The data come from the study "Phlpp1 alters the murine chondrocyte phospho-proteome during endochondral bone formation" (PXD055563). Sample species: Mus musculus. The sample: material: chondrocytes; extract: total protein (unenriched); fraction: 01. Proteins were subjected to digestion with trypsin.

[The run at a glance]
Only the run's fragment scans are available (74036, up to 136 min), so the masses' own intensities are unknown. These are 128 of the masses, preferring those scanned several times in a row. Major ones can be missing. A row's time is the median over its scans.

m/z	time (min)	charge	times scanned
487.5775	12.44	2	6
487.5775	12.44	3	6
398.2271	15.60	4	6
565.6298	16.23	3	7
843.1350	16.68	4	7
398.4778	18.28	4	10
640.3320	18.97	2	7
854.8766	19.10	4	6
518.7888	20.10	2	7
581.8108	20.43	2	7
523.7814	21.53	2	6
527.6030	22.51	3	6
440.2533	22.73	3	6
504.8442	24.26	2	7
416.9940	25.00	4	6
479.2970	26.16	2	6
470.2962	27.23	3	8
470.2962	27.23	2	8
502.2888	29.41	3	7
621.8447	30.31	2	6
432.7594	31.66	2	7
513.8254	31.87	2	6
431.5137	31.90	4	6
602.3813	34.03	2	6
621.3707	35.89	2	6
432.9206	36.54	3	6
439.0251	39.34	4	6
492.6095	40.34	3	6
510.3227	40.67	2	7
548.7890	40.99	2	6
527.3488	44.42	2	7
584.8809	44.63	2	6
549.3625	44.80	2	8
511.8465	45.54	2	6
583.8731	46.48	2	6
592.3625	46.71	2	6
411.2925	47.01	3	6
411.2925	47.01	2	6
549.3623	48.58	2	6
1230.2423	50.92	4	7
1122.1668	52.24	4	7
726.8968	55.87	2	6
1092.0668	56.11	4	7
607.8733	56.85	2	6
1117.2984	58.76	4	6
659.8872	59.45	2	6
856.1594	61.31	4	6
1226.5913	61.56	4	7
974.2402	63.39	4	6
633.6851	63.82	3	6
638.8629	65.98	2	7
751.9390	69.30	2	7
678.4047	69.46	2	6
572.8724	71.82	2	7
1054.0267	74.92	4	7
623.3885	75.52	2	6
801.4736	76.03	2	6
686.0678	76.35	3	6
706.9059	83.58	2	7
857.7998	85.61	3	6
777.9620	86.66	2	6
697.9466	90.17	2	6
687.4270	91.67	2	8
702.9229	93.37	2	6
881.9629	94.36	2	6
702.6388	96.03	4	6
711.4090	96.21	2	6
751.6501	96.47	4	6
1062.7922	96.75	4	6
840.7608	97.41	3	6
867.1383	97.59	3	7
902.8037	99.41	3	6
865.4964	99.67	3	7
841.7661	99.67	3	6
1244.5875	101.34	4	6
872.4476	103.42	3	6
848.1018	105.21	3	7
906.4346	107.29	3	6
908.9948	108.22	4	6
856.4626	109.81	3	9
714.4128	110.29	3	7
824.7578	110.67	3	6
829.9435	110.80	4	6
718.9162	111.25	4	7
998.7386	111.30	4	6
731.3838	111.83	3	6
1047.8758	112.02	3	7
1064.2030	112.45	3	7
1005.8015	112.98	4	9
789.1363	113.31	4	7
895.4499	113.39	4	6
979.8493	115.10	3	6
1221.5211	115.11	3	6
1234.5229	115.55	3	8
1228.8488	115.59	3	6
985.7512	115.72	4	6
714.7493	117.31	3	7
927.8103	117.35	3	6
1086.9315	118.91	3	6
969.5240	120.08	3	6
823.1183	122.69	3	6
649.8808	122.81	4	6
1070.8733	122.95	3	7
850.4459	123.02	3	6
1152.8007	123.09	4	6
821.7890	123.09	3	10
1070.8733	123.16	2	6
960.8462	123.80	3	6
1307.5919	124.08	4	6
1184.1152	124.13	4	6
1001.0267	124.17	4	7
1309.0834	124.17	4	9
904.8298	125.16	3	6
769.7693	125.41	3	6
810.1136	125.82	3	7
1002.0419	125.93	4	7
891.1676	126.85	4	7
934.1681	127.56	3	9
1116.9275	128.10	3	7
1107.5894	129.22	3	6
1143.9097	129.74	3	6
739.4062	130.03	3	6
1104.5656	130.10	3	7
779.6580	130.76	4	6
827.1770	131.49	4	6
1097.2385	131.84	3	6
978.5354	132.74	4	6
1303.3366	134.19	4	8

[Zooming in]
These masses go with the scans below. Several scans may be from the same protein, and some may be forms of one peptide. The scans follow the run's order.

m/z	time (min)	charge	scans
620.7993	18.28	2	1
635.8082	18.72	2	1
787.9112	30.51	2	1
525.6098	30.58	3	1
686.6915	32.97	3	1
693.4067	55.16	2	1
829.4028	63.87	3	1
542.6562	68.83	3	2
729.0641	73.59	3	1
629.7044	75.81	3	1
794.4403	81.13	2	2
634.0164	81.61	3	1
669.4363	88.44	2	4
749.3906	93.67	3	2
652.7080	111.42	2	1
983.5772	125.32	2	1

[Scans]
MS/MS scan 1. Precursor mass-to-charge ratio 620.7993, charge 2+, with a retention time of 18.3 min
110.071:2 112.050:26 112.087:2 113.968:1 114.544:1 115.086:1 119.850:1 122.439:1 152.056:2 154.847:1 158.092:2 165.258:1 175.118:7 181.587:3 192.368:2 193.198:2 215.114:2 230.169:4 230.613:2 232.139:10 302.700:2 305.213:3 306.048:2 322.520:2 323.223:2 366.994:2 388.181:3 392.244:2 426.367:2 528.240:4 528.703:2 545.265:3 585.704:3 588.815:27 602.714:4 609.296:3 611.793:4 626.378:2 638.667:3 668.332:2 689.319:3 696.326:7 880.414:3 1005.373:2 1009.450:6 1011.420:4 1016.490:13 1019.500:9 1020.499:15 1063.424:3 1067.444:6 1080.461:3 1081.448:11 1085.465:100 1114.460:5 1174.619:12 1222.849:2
Explained peaks: y1 +R at 175.12, y2 +G at 232.14, y5 +PSE at 545.27, y7 +GS at 689.32, b1 +[TMTpro]-S at 392.24, b3 +C[Carbamidomethyl]G at 609.30, b4 +S at 696.33, b6 +PS at 880.41, b7 +E at 1009.45, y1-17 at 158.09, y2-17 at 215.11, y5-17 at 528.24, a4 at 668.33, parent-18(2+) at 611.79, imm. R-17 at 112.09, cleaved tag at 305.21
Top hit: [TMTpro]-SC[Carbamidomethyl]GSPSEGR
Match confidence: secure
Could also be: none close
From: Tensin-2 (Tns2, Q8CGB6)

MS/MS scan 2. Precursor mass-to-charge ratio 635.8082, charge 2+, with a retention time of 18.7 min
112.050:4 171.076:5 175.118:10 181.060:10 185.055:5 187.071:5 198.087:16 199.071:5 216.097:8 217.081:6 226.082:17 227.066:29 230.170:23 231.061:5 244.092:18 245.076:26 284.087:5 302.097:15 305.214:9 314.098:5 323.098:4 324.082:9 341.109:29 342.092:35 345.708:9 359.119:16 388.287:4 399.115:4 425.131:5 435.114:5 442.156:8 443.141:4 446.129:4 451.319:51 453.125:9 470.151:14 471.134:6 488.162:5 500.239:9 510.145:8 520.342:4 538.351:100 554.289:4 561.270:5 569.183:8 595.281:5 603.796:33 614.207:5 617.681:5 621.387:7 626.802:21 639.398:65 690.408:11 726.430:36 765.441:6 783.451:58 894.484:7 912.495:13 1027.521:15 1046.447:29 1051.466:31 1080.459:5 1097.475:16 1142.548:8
Explained peaks: y1 +K[TMTpro] at 451.32, y2 +S at 538.35, y3 +T at 639.40, y4 +S at 726.43, y5 +G at 783.45, y6 +E at 912.50, y7 +D at 1027.52, y8 +D at 1142.55, b2 +QD at 244.09, b3 +D at 359.12, b4 +E at 488.16, y2-18 at 520.34, y3-18 at 621.39, y5-18 at 765.44, y6-18 at 894.48, b2-18 at 226.08, b2-17 at 227.07, b3-18 at 341.11, b3-17 at 342.09, b4-18 at 470.15, b4-17 at 471.13, b6-18 at 614.21, a2 at 216.10, parent-18(2+) at 626.80, int(EG) at 187.07, int(DE-28) at 217.08, int(DD) at 231.06, int(DE) at 245.08, int(DEG-18) at 284.09, int(DEG) at 302.10, cleaved tag at 305.21
Top hit: QDDEGSTSK[TMTpro]
Match confidence: secure
Could also be: none close
From: X-ray repair cross-complementing protein 6 (Xrcc6, P23475)

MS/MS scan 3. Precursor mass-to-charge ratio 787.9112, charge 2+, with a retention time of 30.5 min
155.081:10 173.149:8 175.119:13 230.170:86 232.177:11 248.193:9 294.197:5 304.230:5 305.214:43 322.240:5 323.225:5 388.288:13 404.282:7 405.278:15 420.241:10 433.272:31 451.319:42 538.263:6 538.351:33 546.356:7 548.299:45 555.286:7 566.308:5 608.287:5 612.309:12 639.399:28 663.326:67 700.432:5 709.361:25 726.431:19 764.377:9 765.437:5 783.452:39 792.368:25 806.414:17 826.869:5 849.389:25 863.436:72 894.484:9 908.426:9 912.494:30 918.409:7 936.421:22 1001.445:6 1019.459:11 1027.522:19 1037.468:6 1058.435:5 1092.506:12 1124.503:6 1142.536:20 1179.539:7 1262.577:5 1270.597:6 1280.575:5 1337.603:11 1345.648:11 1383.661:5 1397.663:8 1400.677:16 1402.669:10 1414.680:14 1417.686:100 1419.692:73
Against scan 2, this peptide measures about 304.21 Da heavier. Recurring here: that scan's y1, y2, y3, y4, y5, y6 and y7. Shifted by that mass: scan 2's b2 to 548.30, b3 to 663.33, b4 to 792.37.
Explained peaks: y1 +K[TMTpro] at 451.32, y2 +S at 538.35, y3 +T at 639.40, y4 +S at 726.43, y5 +G at 783.45, y6 +E at 912.49, y7 +D at 1027.52, b1 +[TMTpro]-Q at 433.27, b2 +D at 548.30, b3 +D at 663.33, b4 +E at 792.37, b5 +G at 849.39, b6 +S at 936.42, b7 +T at 1037.47, b8 +S at 1124.50, y5-18 at 765.44, y6-18 at 894.48, b6-18 at 918.41, b7-18 at 1019.46, a1 at 405.28, a4 at 764.38, a6 at 908.43, cleaved tag at 305.21
Top hit: [TMTpro]-QDDEGSTSK[TMTpro]
Match confidence: secure
Could also be: none close
From: X-ray repair cross-complementing protein 6 (Xrcc6, P23475)

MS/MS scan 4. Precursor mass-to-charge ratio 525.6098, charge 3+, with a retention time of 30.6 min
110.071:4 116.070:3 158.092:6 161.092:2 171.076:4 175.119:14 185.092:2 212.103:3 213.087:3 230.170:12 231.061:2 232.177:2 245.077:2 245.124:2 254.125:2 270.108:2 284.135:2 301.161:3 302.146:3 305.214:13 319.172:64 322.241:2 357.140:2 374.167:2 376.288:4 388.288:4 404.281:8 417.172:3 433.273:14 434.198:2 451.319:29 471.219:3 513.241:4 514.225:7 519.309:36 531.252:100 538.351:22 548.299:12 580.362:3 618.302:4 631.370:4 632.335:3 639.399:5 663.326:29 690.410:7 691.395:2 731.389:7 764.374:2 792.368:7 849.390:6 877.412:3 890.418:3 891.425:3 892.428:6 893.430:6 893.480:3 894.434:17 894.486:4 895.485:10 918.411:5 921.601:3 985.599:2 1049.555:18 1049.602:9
The same neutral mass as scan 3, at another charge and at about the same time. Shared peaks include that scan's b1, b2, b3, b4, b5, y1, y2 and y3.
Explained peaks: y1 +K[TMTpro] at 451.32, y2 +S at 538.35, y3 +T at 639.40, b1 +[TMTpro]-Q at 433.27, b2 +D at 548.30, b3 +D at 663.33, b4 +E at 792.37, b5 +G at 849.39, y6-18 at 894.49, b6-18 at 918.41, a4 at 764.37, cleaved tag at 305.21
Top hit: [TMTpro]-QDDEGSTSK[TMTpro]
Match confidence: secure
Could also be: none close
From: X-ray repair cross-complementing protein 6 (Xrcc6, P23475)

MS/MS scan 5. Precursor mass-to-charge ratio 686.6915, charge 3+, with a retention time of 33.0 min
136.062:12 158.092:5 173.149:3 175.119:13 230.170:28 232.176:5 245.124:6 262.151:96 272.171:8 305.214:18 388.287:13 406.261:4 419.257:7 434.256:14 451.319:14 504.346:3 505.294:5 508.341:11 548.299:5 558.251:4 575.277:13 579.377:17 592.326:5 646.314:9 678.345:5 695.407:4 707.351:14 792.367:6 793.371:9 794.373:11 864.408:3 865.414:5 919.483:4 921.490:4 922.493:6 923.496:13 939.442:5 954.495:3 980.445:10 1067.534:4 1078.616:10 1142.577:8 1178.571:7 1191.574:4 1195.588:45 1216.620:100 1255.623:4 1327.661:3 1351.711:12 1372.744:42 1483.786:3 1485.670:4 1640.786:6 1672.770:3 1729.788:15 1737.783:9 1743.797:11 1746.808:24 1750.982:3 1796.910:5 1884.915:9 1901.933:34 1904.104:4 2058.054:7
Explained peaks: y1 +R at 175.12, y2 +S at 262.15, y5 +PTD at 575.28, y6 +A at 646.31, y7 +K[TMTpro] at 1078.62, y10 +GTD at 1351.71, b1 +[TMTpro]-E at 434.26, b2 +A at 505.29, b3 +S at 592.33, b4 +D at 707.35, b6 +GT at 865.41, b7 +D at 980.45, b9 +K[TMTpro]A at 1483.79, b12 +PTD at 1796.91, y1-17 at 158.09, y2-17 at 245.12, y5-17 at 558.25, a1 at 406.26, parent at 2058.05, cleaved tag at 305.21
Top hit: [TMTpro]-EASDGTDK[TMTpro]APTDSR
Match confidence: secure
Could also be: none close
From: Liprin-beta-1 (Ppfibp1, Q8C8U0)

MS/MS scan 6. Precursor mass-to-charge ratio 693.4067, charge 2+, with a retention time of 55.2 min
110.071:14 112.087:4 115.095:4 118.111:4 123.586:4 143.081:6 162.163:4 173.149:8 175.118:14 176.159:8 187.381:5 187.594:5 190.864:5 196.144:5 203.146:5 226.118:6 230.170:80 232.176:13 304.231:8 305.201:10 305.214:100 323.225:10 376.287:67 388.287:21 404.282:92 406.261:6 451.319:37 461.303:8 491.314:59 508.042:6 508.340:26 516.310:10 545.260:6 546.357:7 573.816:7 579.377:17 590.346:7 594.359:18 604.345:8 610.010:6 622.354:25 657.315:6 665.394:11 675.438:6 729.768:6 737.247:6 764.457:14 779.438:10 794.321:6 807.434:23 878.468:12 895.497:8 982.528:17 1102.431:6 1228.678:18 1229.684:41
Explained peaks: y1 +K[TMTpro] at 451.32, y2 +G at 508.34, y3 +A at 579.38, y5 +AN at 764.46, y6 +M at 895.50, y7 +S at 982.53, b1 +[TMTpro]-V at 404.28, b2 +S at 491.31, b3 +M at 622.35, b5 +AN at 807.43, b6 +A at 878.47, b3-18 at 604.35, a1 at 376.29, a3 at 594.36, a5 at 779.44, cleaved tag at 305.21
Top hit: [TMTpro]-VSMANAGK[TMTpro]
Match confidence: secure
Could also be: none close
From: Peptidyl-prolyl cis-trans isomerase B (Ppib, P24369)

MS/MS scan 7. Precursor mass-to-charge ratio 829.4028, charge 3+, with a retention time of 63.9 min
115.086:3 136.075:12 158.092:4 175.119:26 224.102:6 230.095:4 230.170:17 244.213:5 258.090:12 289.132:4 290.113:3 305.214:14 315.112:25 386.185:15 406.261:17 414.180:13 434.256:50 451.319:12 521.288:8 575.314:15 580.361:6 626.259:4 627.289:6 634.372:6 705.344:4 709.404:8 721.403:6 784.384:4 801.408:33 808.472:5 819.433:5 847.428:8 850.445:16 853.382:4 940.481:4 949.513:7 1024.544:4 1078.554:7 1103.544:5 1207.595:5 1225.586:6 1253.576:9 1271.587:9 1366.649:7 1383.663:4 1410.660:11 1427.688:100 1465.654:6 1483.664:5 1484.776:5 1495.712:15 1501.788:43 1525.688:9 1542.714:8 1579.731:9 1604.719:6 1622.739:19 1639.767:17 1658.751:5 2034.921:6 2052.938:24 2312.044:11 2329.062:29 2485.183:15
Explained peaks: y1 +R at 175.12, y5 at 575.31, y7 +PE at 801.41, y12 at 1427.69, y13 +N[Deamidated] at 1542.71, y14 +P at 1639.77, y18 at 2052.94, b1 +[TMTpro]-E at 434.26, b5 at 847.43, y1-17 at 158.09, y7-17 at 784.38, y8-17 at 940.48, y9-17 at 1103.54, y12-17 at 1410.66, y12-18(2+) at 705.34, y13-17 at 1525.69, y14-17 at 1622.74, y18-18 at 2034.92, a1 at 406.26, a5 at 819.43, int(PC[Carbamidomethyl]-28) at 230.10, int(PC[Carbamidomethyl]) at 258.09, int(PC[Carbamidomethyl]G) at 315.11, int(PC[Carbamidomethyl]GV) at 414.18, int(PC[Carbamidomethyl]GVPN[Deamidated]) at 626.26, imm. Y at 136.08, cleaved tag at 305.21
Top hit: [TMTpro]-EPC[Carbamidomethyl]GVPN[Deamidated]GSYYRPEGTLER
Match confidence: probable
Could also be: none close
From: Tensin-2 (Tns2, Q8CGB6)

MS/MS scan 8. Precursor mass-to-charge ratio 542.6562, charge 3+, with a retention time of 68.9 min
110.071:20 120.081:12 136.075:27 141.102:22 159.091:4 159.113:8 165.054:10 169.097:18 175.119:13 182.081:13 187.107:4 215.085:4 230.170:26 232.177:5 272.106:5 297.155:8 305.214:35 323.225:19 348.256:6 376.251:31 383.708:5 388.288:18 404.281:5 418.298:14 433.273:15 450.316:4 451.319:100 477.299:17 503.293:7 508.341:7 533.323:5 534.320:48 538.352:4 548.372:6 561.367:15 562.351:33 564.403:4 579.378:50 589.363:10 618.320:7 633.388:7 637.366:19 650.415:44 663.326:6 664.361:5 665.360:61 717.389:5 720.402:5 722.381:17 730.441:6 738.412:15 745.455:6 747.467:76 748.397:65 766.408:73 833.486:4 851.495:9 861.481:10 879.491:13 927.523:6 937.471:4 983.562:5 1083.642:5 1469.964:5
Explained peaks: y1 +K[TMTpro] at 451.32, y2 +Q at 579.38, y3 +A at 650.42, y4 +P at 747.47, b1 +[TMTpro]-A at 376.25, b2 +T at 477.30, b3 +G at 534.32, b4 +M at 665.36, b5 +T at 766.41, b6 +L at 879.49, y2-18 at 561.37, y2-17 at 562.35, y3-17 at 633.39, y4-17 at 730.44, b5-18 at 748.40, b6-18 at 861.48, a1 at 348.26, a4 at 637.37, a5 at 738.41, a6 at 851.50, int(PA-28) at 141.10, int(PA) at 169.10, int(PAQ) at 297.16, cleaved tag at 305.21
Top hit: [TMTpro]-ATGMTLPAQK[TMTpro]
Match confidence: secure
Could also be: none close
From: Antiviral innate immune response receptor RIG-I (Rigi, Q6Q899)

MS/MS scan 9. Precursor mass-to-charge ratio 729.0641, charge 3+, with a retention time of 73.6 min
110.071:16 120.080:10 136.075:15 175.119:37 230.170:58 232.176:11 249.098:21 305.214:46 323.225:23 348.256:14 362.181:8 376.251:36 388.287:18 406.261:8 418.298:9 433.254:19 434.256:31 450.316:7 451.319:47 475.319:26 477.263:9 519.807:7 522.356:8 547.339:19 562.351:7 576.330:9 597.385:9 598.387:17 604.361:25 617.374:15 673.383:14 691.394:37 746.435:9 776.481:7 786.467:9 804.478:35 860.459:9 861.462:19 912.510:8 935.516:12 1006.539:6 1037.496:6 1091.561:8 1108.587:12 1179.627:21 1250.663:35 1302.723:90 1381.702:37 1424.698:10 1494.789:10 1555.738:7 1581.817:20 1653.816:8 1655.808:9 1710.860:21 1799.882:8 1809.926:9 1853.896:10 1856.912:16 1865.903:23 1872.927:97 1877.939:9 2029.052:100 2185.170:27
Explained peaks: y1 +R at 175.12, y4(2+) +EK[TMTpro]E at 433.25, y6 +NE at 1108.59, y7 +A at 1179.63, y8 +A at 1250.66, y9 +M at 1381.70, y10 +L at 1494.79, y11 +S at 1581.82, y12 +E at 1710.86, y13 +V at 1809.93, b1 +[TMTpro]-A at 376.25, b2 +V at 475.32, b3 +E at 604.36, b4 +S at 691.39, b5 +L at 804.48, b6 +M at 935.52, y6-17 at 1091.56, b4-18 at 673.38, b5-18 at 786.47, a1 at 348.26, a5 at 776.48, parent at 2185.17, cleaved tag at 305.21
Top hit: [TMTpro]-AVESLMAANEEK[TMTpro]ER
Match confidence: secure
Could also be: none close
From: Liprin-beta-1 (Ppfibp1, Q8C8U0)

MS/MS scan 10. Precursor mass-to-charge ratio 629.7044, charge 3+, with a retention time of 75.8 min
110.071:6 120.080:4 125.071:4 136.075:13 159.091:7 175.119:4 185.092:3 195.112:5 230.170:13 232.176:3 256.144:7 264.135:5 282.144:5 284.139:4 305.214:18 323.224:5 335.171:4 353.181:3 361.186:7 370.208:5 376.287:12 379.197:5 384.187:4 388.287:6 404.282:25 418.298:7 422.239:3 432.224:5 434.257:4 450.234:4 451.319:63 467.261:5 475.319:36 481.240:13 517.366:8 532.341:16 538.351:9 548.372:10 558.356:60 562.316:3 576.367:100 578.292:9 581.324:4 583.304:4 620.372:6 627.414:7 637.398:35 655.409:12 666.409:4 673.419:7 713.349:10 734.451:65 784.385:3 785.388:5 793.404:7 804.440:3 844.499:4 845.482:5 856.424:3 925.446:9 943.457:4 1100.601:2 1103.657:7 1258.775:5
Explained peaks: y1 +K[TMTpro] at 451.32, y2 +W at 637.40, y3 +P at 734.45, b1 +[TMTpro]-V at 404.28, b2 +A at 475.32, b3 +T at 576.37, b4 +P at 673.42, y2-17 at 620.37, y4-18 at 844.50, y4-17 at 845.48, y7-17 at 1100.60, b3-18 at 558.36, b4-18 at 655.41, a1 at 376.29, a3 at 548.37, int(PS) at 185.09, int(PP) at 195.11, int(PW-28) at 256.14, int(PPS-18) at 264.14, int(PPS) at 282.14, int(PW) at 284.14, int(PPSA) at 353.18, int(PPPS) at 379.20, int(PSAQ) at 384.19, int(PPPSA) at 450.23, int(PPSAQ) at 481.24, int(PPPSAQ) at 578.29, imm. W at 159.09, cleaved tag at 305.21
Top hit: [TMTpro]-VATPPPSAQPWK[TMTpro]
Match confidence: secure
Could also be: none close
From: Tensin-2 (Tns2, Q8CGB6)

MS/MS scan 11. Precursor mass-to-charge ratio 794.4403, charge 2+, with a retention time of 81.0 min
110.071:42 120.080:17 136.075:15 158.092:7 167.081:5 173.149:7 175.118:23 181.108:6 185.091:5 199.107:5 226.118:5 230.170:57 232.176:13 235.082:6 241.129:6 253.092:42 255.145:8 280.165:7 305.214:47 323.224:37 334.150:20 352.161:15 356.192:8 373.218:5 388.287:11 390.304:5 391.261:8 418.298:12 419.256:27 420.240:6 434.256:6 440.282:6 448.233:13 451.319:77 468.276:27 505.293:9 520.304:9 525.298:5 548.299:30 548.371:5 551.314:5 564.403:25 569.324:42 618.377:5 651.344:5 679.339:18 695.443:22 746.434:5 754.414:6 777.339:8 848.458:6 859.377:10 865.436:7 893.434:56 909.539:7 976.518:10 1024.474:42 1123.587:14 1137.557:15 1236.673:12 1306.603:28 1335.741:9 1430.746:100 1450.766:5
Explained peaks: y1 +K[TMTpro] at 451.32, y2 +I at 564.40, y3 +M at 695.44, y5 +DV at 909.54, b1 +[TMTpro]-N at 419.26, b2 +E at 548.30, b3 +M at 679.34, b5 +DV at 893.43, b6 +M at 1024.47, b7 +I at 1137.56, b4-17 at 777.34, a1 at 391.26, a2 at 520.30, a3 at 651.34, a5 at 865.44, cleaved tag at 305.21
Top hit: [TMTpro]-NEMDVMIK[TMTpro]
Match confidence: secure
Could also be: none close
From: Inositol monophosphatase 1 (Impa1, O55023)

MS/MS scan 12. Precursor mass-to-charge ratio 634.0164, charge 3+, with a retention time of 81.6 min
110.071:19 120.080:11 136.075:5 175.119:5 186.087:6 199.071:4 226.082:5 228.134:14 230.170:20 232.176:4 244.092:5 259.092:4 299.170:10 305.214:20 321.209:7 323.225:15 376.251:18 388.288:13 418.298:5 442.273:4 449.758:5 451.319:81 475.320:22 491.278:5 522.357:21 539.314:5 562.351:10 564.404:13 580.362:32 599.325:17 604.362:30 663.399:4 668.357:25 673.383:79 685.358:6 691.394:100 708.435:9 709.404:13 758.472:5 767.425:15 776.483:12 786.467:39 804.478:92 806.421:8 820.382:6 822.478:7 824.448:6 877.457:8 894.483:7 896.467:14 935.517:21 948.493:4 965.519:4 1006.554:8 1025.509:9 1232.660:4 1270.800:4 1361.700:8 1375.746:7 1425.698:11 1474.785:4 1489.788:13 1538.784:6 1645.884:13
Compared with scan 9, the neutral mass is about 285.14 Da lighter. The peaks in common include that scan's b1, b2, b3, b4, b5 and b6. Shifted by that mass: scan 9's y7 to 894.48 (y5 here), y8 to 965.52 (y6 here).
Explained peaks: y1 +K[TMTpro] at 451.32, y2 +E at 580.36, y3 +E at 709.40, y5 +AN at 894.48, y6 +A at 965.52, b1 +[TMTpro]-A at 376.25, b2 +V at 475.32, b3 +E at 604.36, b4 +S at 691.39, b5 +L at 804.48, b6 +M at 935.52, b7 +A at 1006.55, y2-18 at 562.35, y4-17 at 806.42, y5-17 at 877.46, y6-17 at 948.49, b4-18 at 673.38, b5-18 at 786.47, a4 at 663.40, a5 at 776.48, int(AN) at 186.09, int(NE-18) at 226.08, int(NE) at 244.09, int(EE) at 259.09, cleaved tag at 305.21
Top hit: [TMTpro]-AVESLMAANEEK[TMTpro]
Match confidence: secure
Could also be: none close
From: Liprin-beta-1 (Ppfibp1, Q8C8U0)

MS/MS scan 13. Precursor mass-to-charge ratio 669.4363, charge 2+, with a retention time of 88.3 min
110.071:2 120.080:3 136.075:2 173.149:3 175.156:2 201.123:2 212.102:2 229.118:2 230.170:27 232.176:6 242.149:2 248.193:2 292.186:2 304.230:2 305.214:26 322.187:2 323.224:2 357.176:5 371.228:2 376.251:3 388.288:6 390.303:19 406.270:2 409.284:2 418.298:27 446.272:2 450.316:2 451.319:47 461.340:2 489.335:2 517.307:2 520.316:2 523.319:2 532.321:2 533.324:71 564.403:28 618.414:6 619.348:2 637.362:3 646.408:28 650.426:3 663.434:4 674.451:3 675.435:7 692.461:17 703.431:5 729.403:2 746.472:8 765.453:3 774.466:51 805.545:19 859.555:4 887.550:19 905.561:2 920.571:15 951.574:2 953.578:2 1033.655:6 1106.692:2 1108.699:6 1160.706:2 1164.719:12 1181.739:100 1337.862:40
Explained peaks: y1 +K[TMTpro] at 451.32, y2 +L at 564.40, y4 +GA at 692.46, y6 +LD at 920.57, b1 +[TMTpro]-L at 418.30, b3 +LD at 646.41, b4 +G at 703.43, b5 +A at 774.47, b6 +L at 887.55, y4-18 at 674.45, y4-17 at 675.44, a1 at 390.30, a3 at 618.41, a5 at 746.47, a6 at 859.56, parent at 1337.86, int(GAL) at 242.15, int(LDGA) at 357.18, cleaved tag at 305.21
Top hit: [TMTpro]-LLDGALK[TMTpro]
Match confidence: uncertain
Could also be: [TMTpro]-DLLGALK[TMTpro] (outside chance)

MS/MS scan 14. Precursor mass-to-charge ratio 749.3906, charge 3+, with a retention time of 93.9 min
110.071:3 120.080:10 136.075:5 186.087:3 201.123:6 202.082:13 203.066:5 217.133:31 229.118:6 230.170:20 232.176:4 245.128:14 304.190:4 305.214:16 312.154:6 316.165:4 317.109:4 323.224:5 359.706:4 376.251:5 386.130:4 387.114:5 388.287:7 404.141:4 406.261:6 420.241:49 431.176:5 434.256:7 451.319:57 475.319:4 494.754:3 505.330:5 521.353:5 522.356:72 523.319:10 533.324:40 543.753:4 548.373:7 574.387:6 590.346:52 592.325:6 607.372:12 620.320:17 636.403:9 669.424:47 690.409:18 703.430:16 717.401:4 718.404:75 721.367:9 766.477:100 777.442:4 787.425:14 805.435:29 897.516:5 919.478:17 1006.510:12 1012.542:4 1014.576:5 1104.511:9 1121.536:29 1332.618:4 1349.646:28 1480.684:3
Explained peaks: y1 +K[TMTpro] at 451.32, y2 +A at 522.36, y3 +F at 669.42, y4 +P at 766.48, y5 +M at 897.52, y6 +D at 1012.54, y10(2+) at 721.37, b1 +[TMTpro]-D at 420.24, b2 +L at 533.32, b3 +G at 590.35, b4 +Q at 718.40, b5 +S at 805.44, b6 +N at 919.48, b7 +S at 1006.51, b8 +D at 1121.54, b10 +LD at 1349.65, b11 +M at 1480.68, b5-18 at 787.43, b8-17 at 1104.51, b10-17 at 1332.62, a2 at 505.33, a4 at 690.41, a5 at 777.44, int(GQ) at 186.09, int(DL-28) at 201.12, int(SN) at 202.08, int(SD) at 203.07, int(PF-28) at 217.13, int(DL) at 229.12, int(PF) at 245.13, int(PFA) at 316.17, int(NSD) at 317.11, int(SNSD) at 404.14, int(SDLD) at 431.18, imm. F at 120.08, cleaved tag at 305.21
Top hit: [TMTpro]-DLGQSNSDLDMPFAK[TMTpro]
Match confidence: secure
Could also be: none close
From: Liprin-beta-1 (Ppfibp1, Q8C8U0)

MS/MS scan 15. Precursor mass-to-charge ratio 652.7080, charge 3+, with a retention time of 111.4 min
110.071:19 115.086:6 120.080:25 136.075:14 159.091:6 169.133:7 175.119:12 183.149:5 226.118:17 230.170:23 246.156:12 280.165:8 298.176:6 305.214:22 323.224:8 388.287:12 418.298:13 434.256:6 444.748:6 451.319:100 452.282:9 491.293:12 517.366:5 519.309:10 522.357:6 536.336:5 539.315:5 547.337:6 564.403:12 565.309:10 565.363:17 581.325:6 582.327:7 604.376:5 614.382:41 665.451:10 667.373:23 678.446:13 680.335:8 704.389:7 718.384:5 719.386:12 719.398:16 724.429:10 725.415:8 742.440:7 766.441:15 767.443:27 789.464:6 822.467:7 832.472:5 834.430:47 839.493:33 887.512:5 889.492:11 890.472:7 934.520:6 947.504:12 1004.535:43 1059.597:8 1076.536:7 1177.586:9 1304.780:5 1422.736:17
Explained peaks: y1 +K[TMTpro] at 451.32, y2 +Y at 614.38, y3 +Q at 742.44, y4 +P at 839.49, b1 +[TMTpro]-W at 491.29, b2 +L at 604.38, b3 +D at 719.40, b4 +D at 834.43, b6 +IG at 1004.54, y3-18 at 724.43, y3-17 at 725.42, y4-17 at 822.47, int(PQ) at 226.12, imm. Y at 136.08, imm. W at 159.09, cleaved tag at 305.21
Top hit: [TMTpro]-WLDDIGLPQYK[TMTpro]
Match confidence: secure
Could also be: none close
From: Liprin-beta-1 (Ppfibp1, Q8C8U0) (or a close relative)

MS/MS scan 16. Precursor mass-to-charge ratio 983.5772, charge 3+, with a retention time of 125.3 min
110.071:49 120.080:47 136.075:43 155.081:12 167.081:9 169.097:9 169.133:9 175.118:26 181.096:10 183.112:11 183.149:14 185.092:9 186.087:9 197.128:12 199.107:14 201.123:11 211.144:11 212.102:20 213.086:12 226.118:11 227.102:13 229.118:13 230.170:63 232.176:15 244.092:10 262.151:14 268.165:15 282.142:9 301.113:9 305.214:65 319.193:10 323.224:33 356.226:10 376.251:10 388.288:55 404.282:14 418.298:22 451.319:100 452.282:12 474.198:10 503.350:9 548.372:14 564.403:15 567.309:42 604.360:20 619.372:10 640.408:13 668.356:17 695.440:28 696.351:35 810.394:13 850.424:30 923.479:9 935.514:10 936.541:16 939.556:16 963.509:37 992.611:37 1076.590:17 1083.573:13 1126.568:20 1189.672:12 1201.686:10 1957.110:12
Explained peaks: y1 +K[TMTpro] at 451.32, y2 +L at 564.40, y3 +M at 695.44, y6 +PTV at 992.61, b1 +[TMTpro]-F at 452.28, b2 +D at 567.31, b3 +E at 696.35, b5 +PG at 850.42, b6 +L at 963.51, b7 +I at 1076.59, b8 +L at 1189.67, b12 at 1957.11, a3 at 668.36, a6 at 935.51, int(PGL) at 268.17, imm. F at 120.08, cleaved tag at 305.21
Top hit: [TMTpro]-FDEPGLILMGFK[TMTpro]PTVMLK[TMTpro]
Match confidence: secure
Could also be: none close
From: X-ray repair cross-complementing protein 6 (Xrcc6, P23475)

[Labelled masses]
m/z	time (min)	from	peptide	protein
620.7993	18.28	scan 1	[TMTpro]-SC[Carbamidomethyl]GSPSEGR	Tns2
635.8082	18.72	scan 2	QDDEGSTSK[TMTpro]	Xrcc6
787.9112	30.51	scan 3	[TMTpro]-QDDEGSTSK[TMTpro]	Xrcc6
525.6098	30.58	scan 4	[TMTpro]-QDDEGSTSK[TMTpro]	Xrcc6
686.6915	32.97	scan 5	[TMTpro]-EASDGTDK[TMTpro]APTDSR	Ppfibp1
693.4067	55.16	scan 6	[TMTpro]-VSMANAGK[TMTpro]	Ppib
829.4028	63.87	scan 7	[TMTpro]-EPC[Carbamidomethyl]GVPN[Deamidated]GSYYRPEGTLER	Tns2
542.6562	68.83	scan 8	[TMTpro]-ATGMTLPAQK[TMTpro]	Rigi
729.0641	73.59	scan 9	[TMTpro]-AVESLMAANEEK[TMTpro]ER	Ppfibp1
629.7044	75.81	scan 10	[TMTpro]-VATPPPSAQPWK[TMTpro]	Tns2
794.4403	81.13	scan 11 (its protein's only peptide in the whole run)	[TMTpro]-NEMDVMIK[TMTpro]	Impa1 (rests on one peptide)
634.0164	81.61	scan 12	[TMTpro]-AVESLMAANEEK[TMTpro]	Ppfibp1
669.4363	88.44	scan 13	[TMTpro]-LLDGALK[TMTpro] (only a guess)	-
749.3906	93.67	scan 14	[TMTpro]-DLGQSNSDLDMPFAK[TMTpro]	Ppfibp1
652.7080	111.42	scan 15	[TMTpro]-WLDDIGLPQYK[TMTpro]	Ppfibp1 (or a close relative)
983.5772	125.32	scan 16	[TMTpro]-FDEPGLILMGFK[TMTpro]PTVMLK[TMTpro]	Xrcc6

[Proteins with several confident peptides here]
- Scans 1, 7 and 10: 3 peptides of Tensin-2 (Tns2, Q8CGB6). These scans cover residues 600-618, 808-816 and 1171-1182 of its 1400 residues.
- Scans 2, 3, 4 and 16: 2 peptides of X-ray repair cross-complementing protein 6 (Xrcc6, P23475). These scans cover residues 338-355 and 543-551 of its 608 residues.
- Scans 5, 9, 12, 14 and 15: 5 peptides of Liprin-beta-1 (Ppfibp1, Q8C8U0). These scans cover residues 280-293, 442-455, 591-605 and 686-696 of its 969 residues. 1 of the peptides could also come from a close relative.